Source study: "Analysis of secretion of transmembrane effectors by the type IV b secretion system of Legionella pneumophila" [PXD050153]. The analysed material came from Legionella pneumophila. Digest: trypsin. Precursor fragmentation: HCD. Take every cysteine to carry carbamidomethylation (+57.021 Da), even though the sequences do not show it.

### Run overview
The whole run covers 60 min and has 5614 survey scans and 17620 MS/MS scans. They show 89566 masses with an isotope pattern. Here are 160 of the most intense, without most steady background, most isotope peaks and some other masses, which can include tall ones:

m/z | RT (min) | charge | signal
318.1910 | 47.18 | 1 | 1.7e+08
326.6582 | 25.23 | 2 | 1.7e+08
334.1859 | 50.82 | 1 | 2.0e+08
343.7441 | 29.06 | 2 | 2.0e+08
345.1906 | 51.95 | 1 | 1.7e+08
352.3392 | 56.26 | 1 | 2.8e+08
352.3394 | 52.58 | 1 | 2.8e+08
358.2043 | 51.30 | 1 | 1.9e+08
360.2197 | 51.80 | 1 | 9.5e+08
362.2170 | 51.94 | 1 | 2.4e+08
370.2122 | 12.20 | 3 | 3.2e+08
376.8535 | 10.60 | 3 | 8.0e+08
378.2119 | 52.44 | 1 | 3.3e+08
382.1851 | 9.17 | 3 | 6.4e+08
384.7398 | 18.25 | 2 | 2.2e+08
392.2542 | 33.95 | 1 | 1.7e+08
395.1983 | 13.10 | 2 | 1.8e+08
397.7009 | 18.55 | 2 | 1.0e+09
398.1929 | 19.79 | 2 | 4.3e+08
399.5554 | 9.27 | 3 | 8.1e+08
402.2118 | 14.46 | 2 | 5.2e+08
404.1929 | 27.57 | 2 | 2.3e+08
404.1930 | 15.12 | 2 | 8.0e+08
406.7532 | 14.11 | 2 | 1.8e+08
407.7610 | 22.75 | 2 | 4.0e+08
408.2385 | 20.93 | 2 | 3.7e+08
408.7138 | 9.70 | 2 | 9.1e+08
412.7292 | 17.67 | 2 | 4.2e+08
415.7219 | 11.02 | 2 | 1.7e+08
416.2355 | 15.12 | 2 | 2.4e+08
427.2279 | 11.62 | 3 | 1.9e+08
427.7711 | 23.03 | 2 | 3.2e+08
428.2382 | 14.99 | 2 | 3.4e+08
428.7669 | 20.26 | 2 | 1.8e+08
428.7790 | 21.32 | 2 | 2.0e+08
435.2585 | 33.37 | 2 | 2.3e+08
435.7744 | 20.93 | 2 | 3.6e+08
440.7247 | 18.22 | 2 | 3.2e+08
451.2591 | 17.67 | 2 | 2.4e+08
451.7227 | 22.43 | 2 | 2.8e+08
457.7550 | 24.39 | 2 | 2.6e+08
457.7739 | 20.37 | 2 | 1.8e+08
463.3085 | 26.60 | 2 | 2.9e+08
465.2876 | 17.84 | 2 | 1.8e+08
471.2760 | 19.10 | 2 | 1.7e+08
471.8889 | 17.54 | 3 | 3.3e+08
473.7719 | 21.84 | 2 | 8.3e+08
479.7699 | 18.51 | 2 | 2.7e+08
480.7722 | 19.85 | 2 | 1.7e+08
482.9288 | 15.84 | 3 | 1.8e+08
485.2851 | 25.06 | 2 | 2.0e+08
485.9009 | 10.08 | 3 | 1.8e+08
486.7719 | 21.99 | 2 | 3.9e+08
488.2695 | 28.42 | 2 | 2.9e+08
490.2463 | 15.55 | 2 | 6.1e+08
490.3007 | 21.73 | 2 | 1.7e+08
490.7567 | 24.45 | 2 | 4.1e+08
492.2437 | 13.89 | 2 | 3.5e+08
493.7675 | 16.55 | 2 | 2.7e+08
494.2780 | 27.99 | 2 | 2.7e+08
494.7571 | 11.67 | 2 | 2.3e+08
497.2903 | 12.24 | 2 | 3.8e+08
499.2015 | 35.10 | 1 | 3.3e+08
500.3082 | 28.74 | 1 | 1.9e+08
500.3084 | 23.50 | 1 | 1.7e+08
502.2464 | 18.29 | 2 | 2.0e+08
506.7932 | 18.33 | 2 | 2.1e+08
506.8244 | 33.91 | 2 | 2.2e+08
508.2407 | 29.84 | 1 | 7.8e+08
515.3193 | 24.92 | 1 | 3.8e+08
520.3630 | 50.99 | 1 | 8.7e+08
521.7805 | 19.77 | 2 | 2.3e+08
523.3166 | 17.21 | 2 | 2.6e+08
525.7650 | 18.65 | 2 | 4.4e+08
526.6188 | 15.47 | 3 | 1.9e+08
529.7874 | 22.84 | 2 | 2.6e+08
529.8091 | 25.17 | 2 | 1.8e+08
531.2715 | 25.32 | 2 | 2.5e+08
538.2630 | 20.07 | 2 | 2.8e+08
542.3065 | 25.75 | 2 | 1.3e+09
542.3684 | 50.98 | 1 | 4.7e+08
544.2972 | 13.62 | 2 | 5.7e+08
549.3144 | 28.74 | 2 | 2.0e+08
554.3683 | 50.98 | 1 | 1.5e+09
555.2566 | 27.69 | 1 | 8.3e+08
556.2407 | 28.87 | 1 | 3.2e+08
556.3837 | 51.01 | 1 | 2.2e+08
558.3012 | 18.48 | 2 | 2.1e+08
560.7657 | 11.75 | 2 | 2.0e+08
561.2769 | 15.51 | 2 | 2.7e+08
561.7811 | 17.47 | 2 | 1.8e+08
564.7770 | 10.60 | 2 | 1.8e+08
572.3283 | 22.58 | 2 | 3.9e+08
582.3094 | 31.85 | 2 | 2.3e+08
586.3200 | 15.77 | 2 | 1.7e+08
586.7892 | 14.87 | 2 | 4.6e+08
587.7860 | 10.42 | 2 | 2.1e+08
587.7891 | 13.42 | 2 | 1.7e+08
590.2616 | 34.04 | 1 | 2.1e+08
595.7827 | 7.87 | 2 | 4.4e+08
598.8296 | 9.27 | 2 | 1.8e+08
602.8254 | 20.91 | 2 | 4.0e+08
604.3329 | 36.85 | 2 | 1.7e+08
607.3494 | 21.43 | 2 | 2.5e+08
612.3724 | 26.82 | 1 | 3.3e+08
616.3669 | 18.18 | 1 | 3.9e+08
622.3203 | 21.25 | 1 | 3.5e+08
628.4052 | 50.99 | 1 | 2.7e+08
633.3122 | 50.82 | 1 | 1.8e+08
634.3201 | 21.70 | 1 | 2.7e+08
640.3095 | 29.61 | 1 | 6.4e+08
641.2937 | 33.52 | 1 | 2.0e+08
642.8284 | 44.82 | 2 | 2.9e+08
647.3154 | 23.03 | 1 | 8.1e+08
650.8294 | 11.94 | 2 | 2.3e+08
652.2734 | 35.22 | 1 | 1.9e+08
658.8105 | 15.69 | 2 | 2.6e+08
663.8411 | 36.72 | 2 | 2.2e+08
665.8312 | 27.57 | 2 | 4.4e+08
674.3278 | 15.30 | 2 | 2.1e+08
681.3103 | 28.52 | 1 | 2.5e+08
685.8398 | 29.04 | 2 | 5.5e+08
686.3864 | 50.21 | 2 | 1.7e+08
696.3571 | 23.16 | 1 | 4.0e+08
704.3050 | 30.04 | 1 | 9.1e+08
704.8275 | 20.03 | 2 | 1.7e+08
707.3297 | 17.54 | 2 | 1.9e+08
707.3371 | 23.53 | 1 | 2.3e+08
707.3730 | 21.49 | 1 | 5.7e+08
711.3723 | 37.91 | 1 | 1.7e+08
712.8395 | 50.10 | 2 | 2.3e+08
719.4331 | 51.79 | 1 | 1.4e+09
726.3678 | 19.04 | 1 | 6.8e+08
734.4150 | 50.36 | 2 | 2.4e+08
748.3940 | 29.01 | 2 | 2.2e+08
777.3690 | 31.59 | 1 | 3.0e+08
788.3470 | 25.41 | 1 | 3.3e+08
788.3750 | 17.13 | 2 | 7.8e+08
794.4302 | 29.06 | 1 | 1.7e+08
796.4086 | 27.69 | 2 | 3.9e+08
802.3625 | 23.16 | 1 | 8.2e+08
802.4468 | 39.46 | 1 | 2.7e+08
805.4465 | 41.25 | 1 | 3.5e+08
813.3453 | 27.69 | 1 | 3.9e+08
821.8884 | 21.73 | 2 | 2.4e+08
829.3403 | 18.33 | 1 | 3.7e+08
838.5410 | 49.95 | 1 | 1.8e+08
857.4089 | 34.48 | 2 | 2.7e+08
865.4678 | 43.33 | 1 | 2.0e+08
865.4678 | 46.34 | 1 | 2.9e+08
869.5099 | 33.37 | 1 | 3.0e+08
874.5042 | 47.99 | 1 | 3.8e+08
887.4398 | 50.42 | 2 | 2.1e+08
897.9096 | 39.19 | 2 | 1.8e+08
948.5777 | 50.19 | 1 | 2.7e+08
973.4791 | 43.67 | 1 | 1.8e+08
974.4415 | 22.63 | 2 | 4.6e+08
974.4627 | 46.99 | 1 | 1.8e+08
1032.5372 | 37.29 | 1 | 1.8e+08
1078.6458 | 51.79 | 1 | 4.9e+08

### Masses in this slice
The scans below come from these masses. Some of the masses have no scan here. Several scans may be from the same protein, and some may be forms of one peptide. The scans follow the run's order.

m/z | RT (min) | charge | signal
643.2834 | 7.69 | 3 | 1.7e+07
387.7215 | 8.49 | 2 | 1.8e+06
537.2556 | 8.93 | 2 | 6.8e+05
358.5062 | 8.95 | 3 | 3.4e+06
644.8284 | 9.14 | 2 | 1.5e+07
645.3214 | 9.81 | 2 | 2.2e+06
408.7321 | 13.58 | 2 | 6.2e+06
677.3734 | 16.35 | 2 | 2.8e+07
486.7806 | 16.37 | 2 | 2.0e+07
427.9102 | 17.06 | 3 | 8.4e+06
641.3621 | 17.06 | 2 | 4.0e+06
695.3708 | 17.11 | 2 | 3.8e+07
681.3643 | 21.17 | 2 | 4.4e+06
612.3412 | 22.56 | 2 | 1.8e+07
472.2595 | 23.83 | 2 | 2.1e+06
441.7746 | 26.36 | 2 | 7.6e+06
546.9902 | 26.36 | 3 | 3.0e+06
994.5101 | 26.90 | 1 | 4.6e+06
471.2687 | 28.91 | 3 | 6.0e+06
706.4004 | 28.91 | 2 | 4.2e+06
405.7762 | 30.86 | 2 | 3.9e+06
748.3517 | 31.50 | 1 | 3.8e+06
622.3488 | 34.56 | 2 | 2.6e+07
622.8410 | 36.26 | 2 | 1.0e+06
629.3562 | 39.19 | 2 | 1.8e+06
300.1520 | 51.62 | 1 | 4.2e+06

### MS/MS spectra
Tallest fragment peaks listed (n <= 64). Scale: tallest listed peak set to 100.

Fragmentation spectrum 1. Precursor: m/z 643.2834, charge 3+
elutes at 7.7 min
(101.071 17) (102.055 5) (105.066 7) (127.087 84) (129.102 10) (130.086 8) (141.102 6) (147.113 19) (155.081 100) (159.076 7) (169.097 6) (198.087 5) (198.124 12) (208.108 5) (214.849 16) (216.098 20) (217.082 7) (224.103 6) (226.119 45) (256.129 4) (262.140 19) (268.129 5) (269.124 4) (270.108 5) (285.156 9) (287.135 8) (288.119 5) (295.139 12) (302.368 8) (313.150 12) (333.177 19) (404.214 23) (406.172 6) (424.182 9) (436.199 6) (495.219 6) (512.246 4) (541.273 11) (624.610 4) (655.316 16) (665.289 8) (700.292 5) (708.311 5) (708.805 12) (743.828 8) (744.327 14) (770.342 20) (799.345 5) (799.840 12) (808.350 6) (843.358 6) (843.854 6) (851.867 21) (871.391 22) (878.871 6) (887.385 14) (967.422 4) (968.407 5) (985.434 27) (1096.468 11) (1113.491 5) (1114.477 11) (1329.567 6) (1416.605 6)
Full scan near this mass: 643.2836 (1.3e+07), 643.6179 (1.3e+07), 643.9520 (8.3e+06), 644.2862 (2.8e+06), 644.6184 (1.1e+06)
Peptide call: GPASQASSQ(deam)QNTDNHAADK, about even, 60%; else GPASQASSQQ(deam)NTDNHAADK, less likely, 35%
The doubt is over which residue is modified.
Fragment matches (top candidate):
101.071	imm. Q
127.087	a_2
129.102	y_1-H2O
130.086	y_1-NH3
141.102	internal-PA-CO
147.113	y_1
155.081	b_2
159.076	internal-AS
169.097	internal-PA
198.087	internal-SQ-H2O
198.124	a_3
208.108	b_3-H2O
216.098	internal-SQ
217.082	internal-SQ(deam)
226.119	b_3
256.129	internal-PAS
262.140	y_2
269.124	internal-ASQ-H2O
285.156	a_4
287.135	internal-ASQ
295.139	b_4-H2O
313.150	b_4
333.177	y_3
404.214	y_4
424.182	b_5-NH3
436.199	y_8++
495.219	b_6-NH3
512.246	b_6
541.273	y_5
655.316	y_6
665.289	y_12++
700.292	y_13-NH3++
708.805	y_13++
744.327	y_14++
770.342	y_7
799.345	y_15-H2O++
799.840	y_15-NH3++
808.350	y_15++
843.358	y_16-NH3++
843.854	y_16-NH3++ isotope
851.867	y_16++
871.391	y_8
878.871	y_17-NH3++
887.385	y_17++
967.422	y_9-H2O
968.407	y_9-NH3
985.434	y_9
1096.468	y_10-NH3
1113.491	y_10
1329.567	y_12
1416.605	y_13

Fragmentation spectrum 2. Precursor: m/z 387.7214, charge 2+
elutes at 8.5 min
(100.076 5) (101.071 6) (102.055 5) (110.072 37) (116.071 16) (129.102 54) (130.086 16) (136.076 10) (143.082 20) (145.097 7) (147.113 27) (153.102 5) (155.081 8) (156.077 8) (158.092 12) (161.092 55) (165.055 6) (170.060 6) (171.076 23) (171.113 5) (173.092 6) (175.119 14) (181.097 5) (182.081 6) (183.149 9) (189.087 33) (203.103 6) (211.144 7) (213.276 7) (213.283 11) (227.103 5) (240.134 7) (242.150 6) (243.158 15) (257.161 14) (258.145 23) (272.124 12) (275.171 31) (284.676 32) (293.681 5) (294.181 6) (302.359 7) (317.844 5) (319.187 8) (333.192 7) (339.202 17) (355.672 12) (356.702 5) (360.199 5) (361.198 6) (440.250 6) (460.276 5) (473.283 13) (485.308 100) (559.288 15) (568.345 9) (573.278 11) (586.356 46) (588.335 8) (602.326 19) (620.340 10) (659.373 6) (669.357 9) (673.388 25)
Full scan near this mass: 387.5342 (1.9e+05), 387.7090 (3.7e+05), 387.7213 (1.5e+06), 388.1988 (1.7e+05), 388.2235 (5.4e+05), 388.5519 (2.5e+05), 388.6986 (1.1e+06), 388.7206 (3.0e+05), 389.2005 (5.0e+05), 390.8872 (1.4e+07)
Peptide call: TSTPIQK, highly likely, 85%
Fragment matches:
101.071	imm. Q
129.102	y_1-H2O
130.086	y_1-NH3
147.113	y_1
161.092	a_2
171.076	b_2-H2O
183.149	internal-PI-CO
189.087	b_2
211.144	internal-PI
242.150	internal-IQ
243.158	y_4++
257.161	y_2-H2O
258.145	y_2-NH3
272.124	b_3-H2O
275.171	y_2
284.676	y_5-H2O++
293.681	y_5++
339.202	internal-PIQ
440.250	internal-TPIQ
485.308	y_4
568.345	y_5-H2O
586.356	y_5
673.388	y_6

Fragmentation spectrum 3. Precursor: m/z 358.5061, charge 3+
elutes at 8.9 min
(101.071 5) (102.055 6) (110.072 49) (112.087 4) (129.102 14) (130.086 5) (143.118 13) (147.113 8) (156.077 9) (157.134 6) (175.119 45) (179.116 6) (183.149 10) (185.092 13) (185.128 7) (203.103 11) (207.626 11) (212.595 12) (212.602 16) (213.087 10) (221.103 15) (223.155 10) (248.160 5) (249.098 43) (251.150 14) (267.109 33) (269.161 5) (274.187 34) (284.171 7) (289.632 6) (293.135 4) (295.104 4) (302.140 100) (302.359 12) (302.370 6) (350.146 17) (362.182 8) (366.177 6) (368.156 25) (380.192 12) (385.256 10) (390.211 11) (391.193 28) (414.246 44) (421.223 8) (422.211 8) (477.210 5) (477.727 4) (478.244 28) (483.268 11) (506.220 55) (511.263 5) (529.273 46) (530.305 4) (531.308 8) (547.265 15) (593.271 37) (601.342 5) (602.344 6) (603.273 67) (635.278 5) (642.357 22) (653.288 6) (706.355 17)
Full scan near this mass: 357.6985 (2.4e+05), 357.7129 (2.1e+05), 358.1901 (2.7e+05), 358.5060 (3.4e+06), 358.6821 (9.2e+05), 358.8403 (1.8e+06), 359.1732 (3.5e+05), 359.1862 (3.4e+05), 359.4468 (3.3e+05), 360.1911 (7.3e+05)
Peptide call: TEHLN(deam)GM(ox)VR, almost certain, 99%
Fragment matches:
102.055	imm. E
110.072	imm. H
112.087	imm. R-NH3
175.119	y_1
203.103	a_2
213.087	b_2-H2O
274.187	y_2
289.632	b_5-H2O++
350.146	b_3-H2O
362.182	internal-EHL-H2O
366.177	internal-HLN(deam)
368.156	b_3
380.192	internal-EHL
390.211	y_7-CH4SO++
414.246	y_4-CH4SO
421.223	y_3
422.211	y_7++
477.727	y_8-H2O++
478.244	y_4
529.273	y_5-CH4SO
593.271	y_5
635.278	b_6-H2O
642.357	y_6-CH4SO
653.288	b_6
706.355	y_6

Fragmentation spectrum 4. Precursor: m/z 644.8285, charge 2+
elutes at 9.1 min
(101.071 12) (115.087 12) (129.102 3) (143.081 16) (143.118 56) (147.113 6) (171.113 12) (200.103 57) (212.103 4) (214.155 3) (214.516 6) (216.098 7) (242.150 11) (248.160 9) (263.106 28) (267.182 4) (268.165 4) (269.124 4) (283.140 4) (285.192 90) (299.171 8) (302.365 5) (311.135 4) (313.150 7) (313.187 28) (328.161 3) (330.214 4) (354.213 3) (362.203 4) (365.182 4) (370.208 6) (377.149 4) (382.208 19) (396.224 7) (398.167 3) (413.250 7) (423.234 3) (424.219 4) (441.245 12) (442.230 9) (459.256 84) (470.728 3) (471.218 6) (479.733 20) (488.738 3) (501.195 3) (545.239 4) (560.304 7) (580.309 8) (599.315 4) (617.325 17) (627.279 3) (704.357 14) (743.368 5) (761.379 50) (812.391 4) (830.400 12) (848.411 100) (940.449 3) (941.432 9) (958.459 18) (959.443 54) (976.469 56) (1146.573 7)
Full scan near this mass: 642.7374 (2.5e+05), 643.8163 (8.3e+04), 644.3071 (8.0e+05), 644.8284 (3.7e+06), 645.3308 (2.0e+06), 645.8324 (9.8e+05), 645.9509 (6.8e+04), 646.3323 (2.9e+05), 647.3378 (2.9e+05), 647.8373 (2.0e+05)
Peptide call: AAGIQSGSGTPNTK, almost certain, 99%
Fragment matches:
101.071	imm. Q
115.087	a_2
129.102	y_1-H2O
143.081	b_2
143.118	internal-GI-CO
147.113	y_1
171.113	internal-GI
200.103	b_3
212.103	internal-PN
214.155	internal-IQ-CO
216.098	internal-QS
242.150	internal-IQ
248.160	y_2
285.192	a_4
299.171	internal-GIQ
313.150	internal-TPN
313.187	b_4
362.203	y_3
370.208	internal-AGIQ
413.250	a_5
423.234	b_5-H2O
424.219	b_5-NH3
441.245	b_5
442.230	y_4-NH3
459.256	y_4
479.733	y_10-H2O++
488.738	y_10++
560.304	y_5
599.315	y_6-H2O
617.325	y_6
704.357	y_7
743.368	y_8-H2O
761.379	y_8
812.391	b_10-H2O
830.400	b_10
848.411	y_9
958.459	y_10-H2O
959.443	y_10-NH3
976.469	y_10
1146.573	y_12

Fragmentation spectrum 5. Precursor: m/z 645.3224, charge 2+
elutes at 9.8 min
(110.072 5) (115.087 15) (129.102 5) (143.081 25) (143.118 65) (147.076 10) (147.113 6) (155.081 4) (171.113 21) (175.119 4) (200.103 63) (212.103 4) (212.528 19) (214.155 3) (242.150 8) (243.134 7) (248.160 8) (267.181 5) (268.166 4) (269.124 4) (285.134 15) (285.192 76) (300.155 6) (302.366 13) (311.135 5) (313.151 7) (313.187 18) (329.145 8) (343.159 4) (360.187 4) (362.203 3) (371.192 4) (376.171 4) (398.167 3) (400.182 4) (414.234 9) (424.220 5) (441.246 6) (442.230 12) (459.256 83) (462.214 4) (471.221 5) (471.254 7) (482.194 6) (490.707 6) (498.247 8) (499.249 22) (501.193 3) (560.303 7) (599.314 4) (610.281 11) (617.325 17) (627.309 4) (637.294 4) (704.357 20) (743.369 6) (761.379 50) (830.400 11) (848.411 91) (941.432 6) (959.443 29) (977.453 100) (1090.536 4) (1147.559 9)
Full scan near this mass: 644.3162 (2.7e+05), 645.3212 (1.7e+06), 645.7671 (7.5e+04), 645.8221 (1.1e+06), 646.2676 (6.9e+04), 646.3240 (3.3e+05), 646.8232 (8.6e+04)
Compared with scan 4, this peptide measures about 0.99 Da heavier. Recurring here: scan 4's y_2, y_3, y_4, y_5, y_6, y_7, y_8 and y_9. Moved by the same mass: scan 4's b_5 to 442.230, y_10 to 977.453, y_12 to 1147.559.
Peptide call: AAGIQ(deam)SGSGTPNTK, almost certain, 99%
Fragment matches:
115.087	a_2
129.102	y_1-H2O
143.081	b_2
143.118	internal-GI-CO
147.113	y_1
171.113	internal-GI
200.103	b_3
212.103	internal-PN
242.150	internal-AGI
243.134	internal-IQ(deam)
248.160	y_2
285.192	a_4
300.155	internal-GIQ(deam)
313.151	internal-TPN
313.187	b_4
343.159	internal-SGTP
362.203	y_3
371.192	internal-AGIQ(deam)
414.234	a_5
424.220	b_5-H2O
441.246	y_4-H2O
442.230	b_5
459.256	y_4
560.303	y_5
599.314	y_6-H2O
617.325	y_6
704.357	y_7
743.369	y_8-H2O
761.379	y_8
830.400	y_9-H2O
848.411	y_9
959.443	y_10-H2O
977.453	y_10
1090.536	y_11
1147.559	y_12

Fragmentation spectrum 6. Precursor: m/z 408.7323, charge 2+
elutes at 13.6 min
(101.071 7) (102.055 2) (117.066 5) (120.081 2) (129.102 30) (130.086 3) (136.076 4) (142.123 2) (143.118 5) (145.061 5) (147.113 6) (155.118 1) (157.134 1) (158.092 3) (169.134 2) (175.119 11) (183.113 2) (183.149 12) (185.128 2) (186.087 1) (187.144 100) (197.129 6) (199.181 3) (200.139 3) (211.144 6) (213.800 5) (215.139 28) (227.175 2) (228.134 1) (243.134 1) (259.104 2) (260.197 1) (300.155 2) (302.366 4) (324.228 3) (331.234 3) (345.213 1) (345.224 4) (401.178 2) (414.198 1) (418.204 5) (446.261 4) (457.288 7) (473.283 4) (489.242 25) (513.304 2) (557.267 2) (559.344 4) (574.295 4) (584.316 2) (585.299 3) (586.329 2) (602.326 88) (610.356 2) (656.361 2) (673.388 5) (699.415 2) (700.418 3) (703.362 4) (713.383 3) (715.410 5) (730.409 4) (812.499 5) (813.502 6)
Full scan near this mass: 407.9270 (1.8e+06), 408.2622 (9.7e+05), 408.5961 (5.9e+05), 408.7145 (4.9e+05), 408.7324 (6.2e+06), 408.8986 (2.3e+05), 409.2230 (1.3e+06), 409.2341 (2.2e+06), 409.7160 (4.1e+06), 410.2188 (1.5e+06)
Peptide call: TLLANER, almost certain, 99%
Fragment matches:
102.055	imm. E
157.134	internal-LA-CO
158.092	y_1-NH3
175.119	y_1
185.128	internal-LA
186.087	internal-AN
187.144	a_2
197.129	b_2-H2O
199.181	internal-LL-CO
215.139	b_2
227.175	internal-LL
401.178	y_3-NH3
418.204	y_3
489.242	y_4
513.304	b_5
584.316	y_5-H2O
585.299	y_5-NH3
602.326	y_5
715.410	y_6

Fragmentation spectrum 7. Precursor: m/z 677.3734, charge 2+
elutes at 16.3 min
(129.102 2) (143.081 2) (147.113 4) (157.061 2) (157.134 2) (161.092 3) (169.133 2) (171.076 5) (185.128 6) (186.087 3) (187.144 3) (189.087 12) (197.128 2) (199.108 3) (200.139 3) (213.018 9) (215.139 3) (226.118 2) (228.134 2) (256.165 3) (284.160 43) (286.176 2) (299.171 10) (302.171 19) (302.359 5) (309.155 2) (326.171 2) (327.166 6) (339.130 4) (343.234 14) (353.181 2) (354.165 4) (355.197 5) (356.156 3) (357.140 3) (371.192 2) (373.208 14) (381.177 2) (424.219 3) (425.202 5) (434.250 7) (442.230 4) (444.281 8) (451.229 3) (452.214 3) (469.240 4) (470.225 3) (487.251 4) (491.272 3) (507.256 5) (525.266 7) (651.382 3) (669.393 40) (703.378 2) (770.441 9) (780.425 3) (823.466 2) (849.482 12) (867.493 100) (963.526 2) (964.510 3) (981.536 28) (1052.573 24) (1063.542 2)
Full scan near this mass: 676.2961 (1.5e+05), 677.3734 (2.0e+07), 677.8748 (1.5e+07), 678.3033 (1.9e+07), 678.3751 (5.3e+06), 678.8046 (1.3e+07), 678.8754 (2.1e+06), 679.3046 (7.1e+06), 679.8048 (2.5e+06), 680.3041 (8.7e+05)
Peptide call: STIANPTPQTPVK, almost certain, 99%
Fragment matches:
129.102	y_1-H2O
147.113	y_1
157.134	internal-IA-CO
161.092	a_2
169.133	internal-PV-CO
171.076	b_2-H2O
185.128	internal-IA
186.087	internal-AN
187.144	internal-TI-CO
189.087	b_2
197.128	internal-PV
199.108	internal-PT
215.139	internal-TI
226.118	internal-PQ
284.160	b_3-H2O
286.176	internal-TIA
299.171	internal-IAN
302.171	b_3
309.155	internal-TPQ-H2O
327.166	internal-TPQ
343.234	y_3
355.197	b_4-H2O
373.208	b_4
424.219	internal-PTPQ
434.250	y_8++
444.281	y_4
469.240	b_5-H2O
470.225	b_5-NH3
487.251	b_5
491.272	y_9++
525.266	internal-PTPQT
651.382	y_6-H2O
669.393	y_6
770.441	y_7
849.482	y_8-H2O
867.493	y_8
963.526	y_9-H2O
964.510	y_9-NH3
981.536	y_9
1052.573	y_10

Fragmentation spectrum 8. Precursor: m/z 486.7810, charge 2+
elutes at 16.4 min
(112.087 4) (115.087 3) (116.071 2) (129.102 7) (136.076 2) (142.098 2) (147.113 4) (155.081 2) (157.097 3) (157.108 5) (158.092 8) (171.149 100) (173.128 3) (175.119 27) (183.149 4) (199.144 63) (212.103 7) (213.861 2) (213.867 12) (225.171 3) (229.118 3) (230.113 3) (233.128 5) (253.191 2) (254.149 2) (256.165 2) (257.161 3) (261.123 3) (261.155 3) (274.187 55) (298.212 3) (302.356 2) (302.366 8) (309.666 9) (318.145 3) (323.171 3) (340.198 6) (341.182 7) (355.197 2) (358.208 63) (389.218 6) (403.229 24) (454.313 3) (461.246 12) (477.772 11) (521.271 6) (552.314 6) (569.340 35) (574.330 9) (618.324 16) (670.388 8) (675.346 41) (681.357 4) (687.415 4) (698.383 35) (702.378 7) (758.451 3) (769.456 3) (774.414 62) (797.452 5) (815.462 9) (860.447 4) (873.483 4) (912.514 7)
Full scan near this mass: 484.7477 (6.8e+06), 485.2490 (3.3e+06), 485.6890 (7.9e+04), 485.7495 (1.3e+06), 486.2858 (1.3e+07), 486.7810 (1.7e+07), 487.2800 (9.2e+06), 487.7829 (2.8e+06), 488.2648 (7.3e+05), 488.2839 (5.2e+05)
Peptide call: VVVGPYPNK, almost certain, 99%
Fragment matches:
129.102	y_1-H2O
136.076	imm. Y
147.113	y_1
155.081	internal-GP
157.097	internal-VG
171.149	a_2
199.144	b_2
212.103	internal-PN
233.128	internal-PY-CO
254.149	internal-VGP
256.165	internal-VVG
261.123	internal-PY
261.155	y_2
298.212	b_3
309.666	y_5++
318.145	internal-GPY
340.198	y_3-H2O
341.182	y_3-NH3
358.208	y_3
477.772	p-H2O++
521.271	y_4
618.324	y_5
675.346	y_6
774.414	y_7
873.483	y_8

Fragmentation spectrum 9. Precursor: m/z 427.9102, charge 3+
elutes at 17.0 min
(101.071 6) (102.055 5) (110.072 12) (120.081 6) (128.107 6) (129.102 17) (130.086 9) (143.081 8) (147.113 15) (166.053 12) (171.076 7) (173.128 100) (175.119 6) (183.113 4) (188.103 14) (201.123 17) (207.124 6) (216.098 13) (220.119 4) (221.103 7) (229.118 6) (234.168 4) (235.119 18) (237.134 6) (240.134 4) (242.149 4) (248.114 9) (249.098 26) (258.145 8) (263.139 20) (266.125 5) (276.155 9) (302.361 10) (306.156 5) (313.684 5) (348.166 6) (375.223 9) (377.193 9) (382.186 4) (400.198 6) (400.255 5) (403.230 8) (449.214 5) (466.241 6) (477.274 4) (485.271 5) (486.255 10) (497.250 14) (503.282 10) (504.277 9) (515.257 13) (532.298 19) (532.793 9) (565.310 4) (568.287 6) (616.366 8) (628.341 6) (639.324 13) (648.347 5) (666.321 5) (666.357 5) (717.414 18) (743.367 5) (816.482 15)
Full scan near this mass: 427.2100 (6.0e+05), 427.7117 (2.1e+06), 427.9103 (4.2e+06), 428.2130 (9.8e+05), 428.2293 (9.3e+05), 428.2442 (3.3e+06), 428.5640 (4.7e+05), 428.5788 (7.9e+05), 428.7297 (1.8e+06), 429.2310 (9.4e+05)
Peptide call: SIQHVTIQVEK, almost certain, 99%
Fragment matches:
101.071	imm. Q
102.055	imm. E
110.072	imm. H
129.102	y_1-H2O
130.086	y_1-NH3
147.113	y_1
173.128	a_2
183.113	b_2-H2O
201.123	b_2
229.118	internal-VE
237.134	internal-HV
242.149	internal-IQ
258.145	y_2-H2O
266.125	internal-QH
276.155	y_2
375.223	y_3
449.214	b_4-NH3
466.241	b_4
477.274	y_8++
485.271	y_4-H2O
486.255	y_4-NH3
503.282	y_4
532.298	y_9-H2O++
532.793	y_9-NH3++
565.310	b_5
616.366	y_5
648.347	b_6-H2O
666.357	b_6
717.414	y_6
816.482	y_7

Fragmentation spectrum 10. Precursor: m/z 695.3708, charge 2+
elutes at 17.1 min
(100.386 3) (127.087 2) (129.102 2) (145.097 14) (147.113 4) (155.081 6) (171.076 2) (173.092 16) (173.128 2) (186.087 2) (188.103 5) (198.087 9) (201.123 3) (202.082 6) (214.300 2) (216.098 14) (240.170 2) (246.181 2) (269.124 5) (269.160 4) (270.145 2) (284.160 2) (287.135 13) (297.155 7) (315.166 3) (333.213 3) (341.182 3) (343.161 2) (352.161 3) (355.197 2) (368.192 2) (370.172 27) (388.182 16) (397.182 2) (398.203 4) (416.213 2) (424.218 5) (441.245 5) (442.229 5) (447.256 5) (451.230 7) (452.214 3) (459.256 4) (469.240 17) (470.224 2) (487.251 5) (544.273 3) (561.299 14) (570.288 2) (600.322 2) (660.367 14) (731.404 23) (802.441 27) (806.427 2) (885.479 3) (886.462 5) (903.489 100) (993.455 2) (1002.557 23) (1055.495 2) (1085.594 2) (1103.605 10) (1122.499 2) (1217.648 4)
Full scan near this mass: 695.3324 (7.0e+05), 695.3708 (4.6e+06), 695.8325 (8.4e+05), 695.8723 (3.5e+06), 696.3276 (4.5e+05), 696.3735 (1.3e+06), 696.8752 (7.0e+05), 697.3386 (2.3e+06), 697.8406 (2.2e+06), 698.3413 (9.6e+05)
Peptide call: TANTVTAAVNNSVK, almost certain, 99%
Fragment matches:
129.102	y_1-H2O
145.097	a_2
147.113	y_1
155.081	b_2-H2O
173.092	b_2
173.128	internal-TV-CO
186.087	internal-AN
188.103	internal-NT-CO
198.087	internal-NT-H2O
201.123	internal-TV
202.082	internal-NS
216.098	internal-NT
246.181	y_2
269.124	b_3-H2O
287.135	b_3
297.155	internal-NTV-H2O
315.166	internal-NTV
333.213	y_3
370.172	b_4-H2O
388.182	b_4
416.213	internal-NTVT
447.256	y_4
459.256	a_5
469.240	b_5-H2O
470.224	b_5-NH3
487.251	b_5
544.273	y_5-NH3
561.299	y_5
570.288	b_6-H2O
600.322	y_12-H2O++
660.367	y_6
731.404	y_7
802.441	y_8
885.479	y_9-H2O
886.462	y_9-NH3
903.489	y_9
1002.557	y_10
1085.594	y_11-H2O
1103.605	y_11
1217.648	y_12

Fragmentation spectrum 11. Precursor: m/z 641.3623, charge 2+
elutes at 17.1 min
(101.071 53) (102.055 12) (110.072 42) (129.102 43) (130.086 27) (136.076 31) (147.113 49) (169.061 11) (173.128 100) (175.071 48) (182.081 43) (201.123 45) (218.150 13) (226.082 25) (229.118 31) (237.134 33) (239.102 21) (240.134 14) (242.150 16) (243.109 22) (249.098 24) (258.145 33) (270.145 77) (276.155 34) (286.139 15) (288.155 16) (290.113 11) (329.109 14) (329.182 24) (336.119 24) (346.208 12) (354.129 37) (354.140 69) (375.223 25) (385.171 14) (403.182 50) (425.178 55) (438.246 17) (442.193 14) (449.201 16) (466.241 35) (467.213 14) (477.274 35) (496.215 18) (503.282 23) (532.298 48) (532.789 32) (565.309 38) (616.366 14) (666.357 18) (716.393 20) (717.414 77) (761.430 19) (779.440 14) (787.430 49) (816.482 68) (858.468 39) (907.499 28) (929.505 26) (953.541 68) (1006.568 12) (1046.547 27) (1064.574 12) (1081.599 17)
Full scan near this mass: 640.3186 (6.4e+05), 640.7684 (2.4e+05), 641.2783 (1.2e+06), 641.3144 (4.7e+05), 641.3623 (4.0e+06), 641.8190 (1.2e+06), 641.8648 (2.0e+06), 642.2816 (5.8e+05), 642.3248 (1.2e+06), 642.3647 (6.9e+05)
The same neutral mass as scan 9, at another charge and at about the same time. Recurring here: scan 9's y_1, y_2, y_3, y_4, y_5, y_6, y_7 and y_8++.
Peptide call: SIQHVTIQVEK, almost certain, 99%
Fragment matches:
101.071	imm. Q
102.055	imm. E
110.072	imm. H
129.102	y_1-H2O
130.086	y_1-NH3
147.113	y_1
173.128	a_2
201.123	b_2
229.118	internal-VE
237.134	internal-HV
242.150	internal-IQ
258.145	y_2-H2O
276.155	y_2
329.182	b_3
375.223	y_3
438.246	a_4
466.241	b_4
477.274	y_8++
503.282	y_4
532.298	y_9-H2O++
532.789	y_9-NH3++
565.309	b_5
616.366	y_5
666.357	b_6
717.414	y_6
761.430	b_7-H2O
779.440	b_7
816.482	y_7
907.499	b_8
953.541	y_8
1006.568	b_9
1064.574	y_9-NH3
1081.599	y_9

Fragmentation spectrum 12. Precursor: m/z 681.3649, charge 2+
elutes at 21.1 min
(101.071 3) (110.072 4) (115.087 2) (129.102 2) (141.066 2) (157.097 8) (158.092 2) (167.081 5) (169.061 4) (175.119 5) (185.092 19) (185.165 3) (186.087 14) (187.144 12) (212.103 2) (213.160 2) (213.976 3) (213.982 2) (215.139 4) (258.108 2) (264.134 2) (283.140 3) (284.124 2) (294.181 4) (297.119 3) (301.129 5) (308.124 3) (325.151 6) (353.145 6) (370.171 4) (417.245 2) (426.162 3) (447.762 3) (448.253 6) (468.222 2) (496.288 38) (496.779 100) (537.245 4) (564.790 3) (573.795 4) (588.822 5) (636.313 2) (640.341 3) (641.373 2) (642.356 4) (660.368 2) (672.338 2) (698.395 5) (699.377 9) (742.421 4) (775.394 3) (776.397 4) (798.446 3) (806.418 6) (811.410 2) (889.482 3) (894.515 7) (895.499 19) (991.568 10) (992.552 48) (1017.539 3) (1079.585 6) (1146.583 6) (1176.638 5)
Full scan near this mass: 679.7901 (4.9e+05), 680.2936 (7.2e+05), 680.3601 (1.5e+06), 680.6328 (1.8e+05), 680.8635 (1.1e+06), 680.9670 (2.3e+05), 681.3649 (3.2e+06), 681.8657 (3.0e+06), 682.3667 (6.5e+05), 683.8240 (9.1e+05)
Peptide call: ANPSPPVGPALGQ(deam)R, highly likely, 90%
Fragment matches:
129.102	internal-VG-CO
157.097	internal-VG
158.092	a_2
167.081	internal-PS-H2O
169.061	b_2-NH3
175.119	y_1
185.092	internal-PS
186.087	b_2
212.103	internal-NP
283.140	b_3
294.181	internal-PPV
353.145	b_4-NH3
370.171	b_4
448.253	y_9++
496.779	y_10++
588.822	y_12++
642.356	y_6
699.377	y_7
798.446	y_8
895.499	y_9
992.552	y_10
1079.585	y_11
1176.638	y_12

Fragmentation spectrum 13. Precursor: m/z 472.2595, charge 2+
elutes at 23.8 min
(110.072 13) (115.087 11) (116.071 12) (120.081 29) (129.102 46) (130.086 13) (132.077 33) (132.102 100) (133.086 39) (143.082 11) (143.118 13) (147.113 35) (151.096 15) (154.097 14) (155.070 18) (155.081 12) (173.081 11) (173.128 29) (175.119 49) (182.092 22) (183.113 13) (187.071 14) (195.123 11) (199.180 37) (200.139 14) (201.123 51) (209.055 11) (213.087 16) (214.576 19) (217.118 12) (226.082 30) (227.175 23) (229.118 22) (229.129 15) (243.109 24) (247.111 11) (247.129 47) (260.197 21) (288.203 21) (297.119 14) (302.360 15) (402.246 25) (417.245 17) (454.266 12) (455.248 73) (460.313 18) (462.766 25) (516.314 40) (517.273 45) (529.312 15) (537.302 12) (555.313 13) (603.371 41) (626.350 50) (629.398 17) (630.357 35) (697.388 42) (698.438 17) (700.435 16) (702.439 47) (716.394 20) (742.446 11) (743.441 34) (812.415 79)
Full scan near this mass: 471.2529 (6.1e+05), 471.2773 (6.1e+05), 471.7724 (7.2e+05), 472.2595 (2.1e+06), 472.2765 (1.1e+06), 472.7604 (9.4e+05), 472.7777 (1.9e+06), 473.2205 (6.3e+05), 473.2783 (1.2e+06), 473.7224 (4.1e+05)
Peptide call: KPDLTAADL, almost certain, 99%
Fragment matches:
132.102	y_1
229.118	y_2-H2O
247.129	y_2
454.266	b_4
537.302	b_5-H2O
555.313	b_5
626.350	b_6
697.388	b_7
812.415	b_8

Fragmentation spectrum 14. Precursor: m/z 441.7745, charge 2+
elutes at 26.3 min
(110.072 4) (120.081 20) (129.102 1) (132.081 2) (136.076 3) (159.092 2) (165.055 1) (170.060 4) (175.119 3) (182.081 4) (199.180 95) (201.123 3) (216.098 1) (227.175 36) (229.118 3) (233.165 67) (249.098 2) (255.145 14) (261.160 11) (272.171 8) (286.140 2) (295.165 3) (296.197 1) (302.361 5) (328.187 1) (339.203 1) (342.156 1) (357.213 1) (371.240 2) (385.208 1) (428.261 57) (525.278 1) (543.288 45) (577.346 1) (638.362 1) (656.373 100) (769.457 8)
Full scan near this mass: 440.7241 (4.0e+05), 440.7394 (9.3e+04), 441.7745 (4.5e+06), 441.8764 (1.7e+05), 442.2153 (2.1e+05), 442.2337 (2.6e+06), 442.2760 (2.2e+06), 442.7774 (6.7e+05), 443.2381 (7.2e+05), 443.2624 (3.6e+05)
Peptide call: LIIDGVPR, almost certain, 99%
Fragment matches:
175.119	y_1
199.180	a_2
201.123	internal-ID-CO
227.175	b_2
229.118	internal-ID
255.145	y_2-NH3
272.171	y_2
286.140	internal-IDG
371.240	y_3
385.208	internal-IDGV
428.261	y_4
525.278	y_5-H2O
543.288	y_5
638.362	y_6-H2O
656.373	y_6
769.457	y_7

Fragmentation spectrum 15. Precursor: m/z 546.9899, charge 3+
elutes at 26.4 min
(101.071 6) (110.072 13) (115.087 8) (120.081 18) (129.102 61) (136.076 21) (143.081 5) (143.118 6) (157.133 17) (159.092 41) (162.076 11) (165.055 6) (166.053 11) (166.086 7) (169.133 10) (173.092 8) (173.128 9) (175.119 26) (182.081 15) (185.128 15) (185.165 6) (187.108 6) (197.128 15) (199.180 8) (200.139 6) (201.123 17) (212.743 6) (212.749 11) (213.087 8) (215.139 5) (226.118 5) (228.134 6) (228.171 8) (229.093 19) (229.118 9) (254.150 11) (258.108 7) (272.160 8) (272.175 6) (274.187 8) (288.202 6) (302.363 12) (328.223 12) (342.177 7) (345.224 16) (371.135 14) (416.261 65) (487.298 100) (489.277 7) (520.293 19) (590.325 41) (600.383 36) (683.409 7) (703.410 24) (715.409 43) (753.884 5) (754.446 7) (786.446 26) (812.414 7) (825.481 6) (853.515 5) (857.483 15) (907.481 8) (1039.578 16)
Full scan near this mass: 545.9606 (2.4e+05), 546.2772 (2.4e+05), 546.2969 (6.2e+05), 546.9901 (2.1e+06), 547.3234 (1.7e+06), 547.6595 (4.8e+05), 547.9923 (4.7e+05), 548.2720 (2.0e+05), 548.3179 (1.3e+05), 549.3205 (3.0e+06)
Peptide call: VKKPDLTAADLAAAVR, almost certain, 99%
Fragment matches:
175.119	y_1
228.171	b_2
258.108	internal-AAD
274.187	y_2
345.224	y_3
416.261	y_4
487.298	y_5
520.293	b_10++
600.383	y_6
715.409	y_7
786.446	y_8
853.515	b_8
857.483	y_9
1039.578	b_10

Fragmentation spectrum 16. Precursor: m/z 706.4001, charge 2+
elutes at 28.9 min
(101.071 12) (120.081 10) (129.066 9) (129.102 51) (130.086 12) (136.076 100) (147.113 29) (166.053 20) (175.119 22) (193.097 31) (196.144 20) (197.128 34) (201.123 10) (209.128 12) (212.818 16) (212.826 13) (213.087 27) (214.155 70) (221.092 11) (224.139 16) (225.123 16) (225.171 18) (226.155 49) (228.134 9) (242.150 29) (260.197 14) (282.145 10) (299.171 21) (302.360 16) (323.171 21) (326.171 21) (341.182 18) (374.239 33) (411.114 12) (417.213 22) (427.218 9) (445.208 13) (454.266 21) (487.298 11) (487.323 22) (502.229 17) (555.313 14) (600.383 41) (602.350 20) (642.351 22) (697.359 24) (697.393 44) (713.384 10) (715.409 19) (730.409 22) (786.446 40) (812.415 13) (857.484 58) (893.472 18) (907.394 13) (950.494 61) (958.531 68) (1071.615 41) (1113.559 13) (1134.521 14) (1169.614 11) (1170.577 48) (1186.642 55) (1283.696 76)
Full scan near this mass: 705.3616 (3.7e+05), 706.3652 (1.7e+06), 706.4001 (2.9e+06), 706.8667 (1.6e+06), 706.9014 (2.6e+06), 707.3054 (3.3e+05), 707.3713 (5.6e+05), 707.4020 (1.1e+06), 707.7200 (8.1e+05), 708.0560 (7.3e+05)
Against scan 15, the neutral mass is about 227.16 Da lighter. The peaks in common include that scan's y_1, y_5, y_6, y_7, y_8 and y_9. Shifted by that mass: that scan's b_10 to 812.415 (b_8 here).
Peptide call: KPDLTAADLAAAVR, almost certain, 99%
Fragment matches:
175.119	y_1
209.128	b_2-NH3
226.155	b_2
242.150	internal-AAV
323.171	b_3-H2O
326.171	internal-PDL
341.182	b_3
427.218	internal-PDLT
454.266	b_4
487.298	y_5
555.313	b_5
600.383	y_6
642.351	y_13++
697.393	b_7
715.409	y_7
786.446	y_8
812.415	b_8
857.484	y_9
958.531	y_10
1071.615	y_11
1169.614	y_12-NH3
1186.642	y_12
1283.696	y_13

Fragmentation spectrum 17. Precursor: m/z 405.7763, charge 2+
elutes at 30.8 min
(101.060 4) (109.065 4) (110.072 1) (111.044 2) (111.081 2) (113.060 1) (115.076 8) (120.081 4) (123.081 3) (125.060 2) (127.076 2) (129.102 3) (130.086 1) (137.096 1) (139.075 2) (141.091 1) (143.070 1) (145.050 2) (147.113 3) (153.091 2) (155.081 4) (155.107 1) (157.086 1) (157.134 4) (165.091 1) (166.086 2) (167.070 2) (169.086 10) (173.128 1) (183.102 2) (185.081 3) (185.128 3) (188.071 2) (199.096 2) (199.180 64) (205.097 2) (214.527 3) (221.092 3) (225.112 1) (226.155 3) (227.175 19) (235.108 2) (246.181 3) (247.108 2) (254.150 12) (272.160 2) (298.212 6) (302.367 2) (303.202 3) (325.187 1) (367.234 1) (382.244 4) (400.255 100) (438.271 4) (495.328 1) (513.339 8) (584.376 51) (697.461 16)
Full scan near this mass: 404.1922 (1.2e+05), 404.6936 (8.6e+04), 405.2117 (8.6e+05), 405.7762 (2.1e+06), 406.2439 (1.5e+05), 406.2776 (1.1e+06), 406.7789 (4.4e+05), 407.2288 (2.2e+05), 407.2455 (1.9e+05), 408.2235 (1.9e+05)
Peptide call: LLAIPGVK, almost certain, 99%
Fragment matches:
129.102	y_1-H2O
130.086	y_1-NH3
147.113	y_1
155.081	internal-PG
157.134	internal-LA-CO
185.128	internal-LA
199.180	a_2
227.175	b_2
246.181	y_2
254.150	internal-PGV
298.212	b_3
303.202	y_3
367.234	internal-IPGV
382.244	y_4-H2O
400.255	y_4
513.339	y_5
584.376	y_6
697.461	y_7

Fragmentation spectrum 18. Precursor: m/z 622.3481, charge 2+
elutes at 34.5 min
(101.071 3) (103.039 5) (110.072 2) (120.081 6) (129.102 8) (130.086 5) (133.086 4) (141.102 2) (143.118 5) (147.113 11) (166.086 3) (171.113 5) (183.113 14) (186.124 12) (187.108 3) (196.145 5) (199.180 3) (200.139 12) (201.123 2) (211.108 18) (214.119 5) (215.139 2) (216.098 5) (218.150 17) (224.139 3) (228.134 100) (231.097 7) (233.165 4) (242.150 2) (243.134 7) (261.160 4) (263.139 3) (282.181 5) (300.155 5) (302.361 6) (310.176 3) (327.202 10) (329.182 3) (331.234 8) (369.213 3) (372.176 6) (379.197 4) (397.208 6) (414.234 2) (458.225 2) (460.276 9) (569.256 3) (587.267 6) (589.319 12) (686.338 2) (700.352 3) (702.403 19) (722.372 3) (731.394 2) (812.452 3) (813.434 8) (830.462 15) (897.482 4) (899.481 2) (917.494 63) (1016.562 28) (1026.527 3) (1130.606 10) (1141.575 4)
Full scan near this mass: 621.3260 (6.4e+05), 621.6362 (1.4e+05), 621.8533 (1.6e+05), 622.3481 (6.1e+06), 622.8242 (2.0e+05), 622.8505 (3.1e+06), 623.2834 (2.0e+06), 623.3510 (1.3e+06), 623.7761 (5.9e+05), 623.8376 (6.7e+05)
Peptide call: LNVSQLEEIAK, almost certain, 99%
Fragment matches:
101.071	imm. Q
129.102	y_1-H2O
130.086	y_1-NH3
147.113	y_1
186.124	internal-NV-CO
187.108	internal-VS
200.139	a_2
201.123	y_2-NH3
211.108	b_2-NH3
214.119	internal-NV
215.139	internal-LE-CO
216.098	internal-SQ
218.150	y_2
228.134	b_2
242.150	internal-QL
243.134	internal-LE
310.176	b_3-NH3
327.202	b_3
329.182	internal-SQL
331.234	y_3
372.176	internal-LEE
397.208	b_4-NH3
414.234	b_4
458.225	internal-SQLE
460.276	y_4
589.319	y_5
702.403	y_6
812.452	y_7-H2O
813.434	y_7-NH3
830.462	y_7
899.481	y_8-H2O
917.494	y_8
1016.562	y_9
1130.606	y_10

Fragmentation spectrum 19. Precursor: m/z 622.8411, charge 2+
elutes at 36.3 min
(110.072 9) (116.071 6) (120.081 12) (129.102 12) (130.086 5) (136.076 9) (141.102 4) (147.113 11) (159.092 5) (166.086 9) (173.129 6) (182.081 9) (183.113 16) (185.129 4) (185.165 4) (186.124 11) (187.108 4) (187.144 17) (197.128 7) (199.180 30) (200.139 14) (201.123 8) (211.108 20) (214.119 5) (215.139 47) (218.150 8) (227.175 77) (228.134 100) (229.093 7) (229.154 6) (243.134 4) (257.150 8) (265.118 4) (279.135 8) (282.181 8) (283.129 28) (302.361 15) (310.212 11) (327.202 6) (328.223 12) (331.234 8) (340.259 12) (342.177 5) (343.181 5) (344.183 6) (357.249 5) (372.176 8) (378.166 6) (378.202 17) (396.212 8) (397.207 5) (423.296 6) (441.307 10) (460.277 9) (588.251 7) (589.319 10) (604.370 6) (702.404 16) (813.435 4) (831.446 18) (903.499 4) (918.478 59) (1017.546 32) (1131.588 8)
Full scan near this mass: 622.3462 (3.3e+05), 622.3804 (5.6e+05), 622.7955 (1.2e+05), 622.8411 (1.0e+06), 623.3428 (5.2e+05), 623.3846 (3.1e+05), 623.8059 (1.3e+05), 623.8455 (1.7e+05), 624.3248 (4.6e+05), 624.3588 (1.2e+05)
Compared with scan 18, the neutral mass is about 0.99 Da heavier. The peaks in common include that scan's b_2, b_3, y_1, y_2, y_3, y_4, y_5 and y_6. Moved by the same mass: that scan's y_7 to 831.446, y_8 to 918.478, y_9 to 1017.546, y_10 to 1131.588.
Peptide call: LNVSQ(deam)LEEIAK, almost certain, 99%
Fragment matches:
129.102	y_1-H2O
130.086	y_1-NH3
147.113	y_1
200.139	a_2
201.123	y_2-NH3
211.108	b_2-NH3
218.150	y_2
228.134	b_2
327.202	b_3
331.234	y_3
372.176	internal-Q(deam)LE
397.207	b_4-NH3
460.277	y_4
589.319	y_5
702.404	y_6
813.435	y_7-H2O
831.446	y_7
918.478	y_8
1017.546	y_9
1131.588	y_10

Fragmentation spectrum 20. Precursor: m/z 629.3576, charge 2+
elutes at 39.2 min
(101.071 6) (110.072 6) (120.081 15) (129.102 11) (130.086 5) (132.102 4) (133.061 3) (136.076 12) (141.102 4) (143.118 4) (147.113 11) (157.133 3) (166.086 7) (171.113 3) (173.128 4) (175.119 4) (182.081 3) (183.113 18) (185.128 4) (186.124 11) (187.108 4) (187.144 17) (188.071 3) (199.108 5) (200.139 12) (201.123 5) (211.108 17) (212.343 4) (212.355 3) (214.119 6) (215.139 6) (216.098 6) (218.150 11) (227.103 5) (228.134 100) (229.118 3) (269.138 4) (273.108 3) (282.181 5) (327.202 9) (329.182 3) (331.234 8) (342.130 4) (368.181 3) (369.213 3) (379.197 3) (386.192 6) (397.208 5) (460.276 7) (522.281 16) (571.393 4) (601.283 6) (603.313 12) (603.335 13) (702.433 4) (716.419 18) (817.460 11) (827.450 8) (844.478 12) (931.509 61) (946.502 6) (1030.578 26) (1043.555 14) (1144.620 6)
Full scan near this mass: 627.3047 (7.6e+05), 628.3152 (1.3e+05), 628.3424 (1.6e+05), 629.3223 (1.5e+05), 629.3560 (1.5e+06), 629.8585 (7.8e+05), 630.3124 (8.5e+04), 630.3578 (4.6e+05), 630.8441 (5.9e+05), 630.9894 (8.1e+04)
Against scan 18, the neutral mass is about 14.02 Da heavier. The peaks in common include that scan's b_2, b_3, y_1, y_2, y_3 and y_4. Moved by the same mass: that scan's y_5 to 603.335, y_6 to 716.419, y_7 to 844.478, y_8 to 931.509, y_9 to 1030.578.
Peptide call: LNVSQLE(me)EIAK, highly likely, 85%
Fragment matches:
101.071	imm. Q
129.102	y_1-H2O
130.086	y_1-NH3
147.113	y_1
157.133	internal-IA-CO
185.128	internal-IA
186.124	internal-NV-CO
187.108	internal-VS
200.139	a_2
201.123	y_2-NH3
211.108	b_2-NH3
214.119	internal-NV
216.098	internal-SQ
218.150	y_2
228.134	b_2
273.108	internal-E(me)E
327.202	b_3
329.182	internal-SQL
331.234	y_3
368.181	internal-LE(me)E-H2O
386.192	internal-LE(me)E
397.208	b_4-NH3
460.276	y_4
603.335	y_5
716.419	y_6
827.450	y_7-NH3
844.478	y_7
931.509	y_8
1030.578	y_9
1144.620	y_10

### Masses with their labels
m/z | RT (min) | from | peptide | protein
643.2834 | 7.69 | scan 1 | GPASQASSQ(deam)QNTDNHAADK (site uncertain) | SPOR domain-containing protein (A0AAN5T0Z7)
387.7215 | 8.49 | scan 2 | TSTPIQK | SPOR domain-containing protein (A0AAN5T0Z7)
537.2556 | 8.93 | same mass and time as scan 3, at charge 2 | TEHLN(deam)GM(ox)VR | SPOR domain-containing protein (A0AAN5T0Z7)
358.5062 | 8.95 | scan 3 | TEHLN(deam)GM(ox)VR | SPOR domain-containing protein (A0AAN5T0Z7)
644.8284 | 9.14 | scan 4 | AAGIQSGSGTPNTK | rplK
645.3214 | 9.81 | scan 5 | AAGIQ(deam)SGSGTPNTK | rplK
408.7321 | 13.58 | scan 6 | TLLANER | SPOR domain-containing protein (A0AAN5T0Z7)
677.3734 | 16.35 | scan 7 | STIANPTPQTPVK | SPOR domain-containing protein (A0AAN5T0Z7)
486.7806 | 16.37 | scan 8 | VVVGPYPNK | SPOR domain-containing protein (A0AAN5T0Z7)
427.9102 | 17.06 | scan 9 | SIQHVTIQVEK | Cation transporter (A0A2S6EVH4)
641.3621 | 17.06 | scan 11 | SIQHVTIQVEK | Cation transporter (A0A2S6EVH4)
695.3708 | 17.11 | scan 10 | TANTVTAAVNNSVK | SPOR domain-containing protein (A0AAN5T0Z7)
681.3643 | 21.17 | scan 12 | ANPSPPVGPALGQ(deam)R | rplK
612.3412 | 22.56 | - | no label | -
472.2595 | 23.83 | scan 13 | KPDLTAADL | rplK
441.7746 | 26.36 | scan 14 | LIIDGVPR | Cation transporter (A0A2S6EVH4)
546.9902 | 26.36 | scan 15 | VKKPDLTAADLAAAVR | rplK
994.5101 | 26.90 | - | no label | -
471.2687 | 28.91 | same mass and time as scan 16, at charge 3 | KPDLTAADLAAAVR | rplK
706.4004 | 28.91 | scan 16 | KPDLTAADLAAAVR | rplK
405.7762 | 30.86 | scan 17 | LLAIPGVK | Cation transporter (A0A2S6EVH4)
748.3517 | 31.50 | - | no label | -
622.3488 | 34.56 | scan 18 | LNVSQLEEIAK | rplK
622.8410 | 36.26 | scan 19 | LNVSQ(deam)LEEIAK | rplK
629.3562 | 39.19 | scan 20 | LNVSQLE(me)EIAK | rplK
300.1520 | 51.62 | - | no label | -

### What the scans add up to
- Scans 1, 2, 3, 6, 7, 8 and 10: 7 peptides of SPOR domain-containing protein (JBJ86_09655, A0AAN5T0Z7). These scans cover residues 81-140, 199-207 and 220-228 of its 232 residues.
- Scans 4, 5, 12, 13, 15, 16, 18, 19 and 20: 6 peptides of Large ribosomal subunit protein uL11 (rplK, Q5ZYQ4). These scans cover residues 18-31, 83-96 and 101-127 of its 144 residues.
- Scans 9, 11, 14 and 17: 3 peptides of Cation transporter (C3928_14565, A0A2S6EVH4). These scans cover residues 212-219, 230-237 and 282-292 of its 308 residues.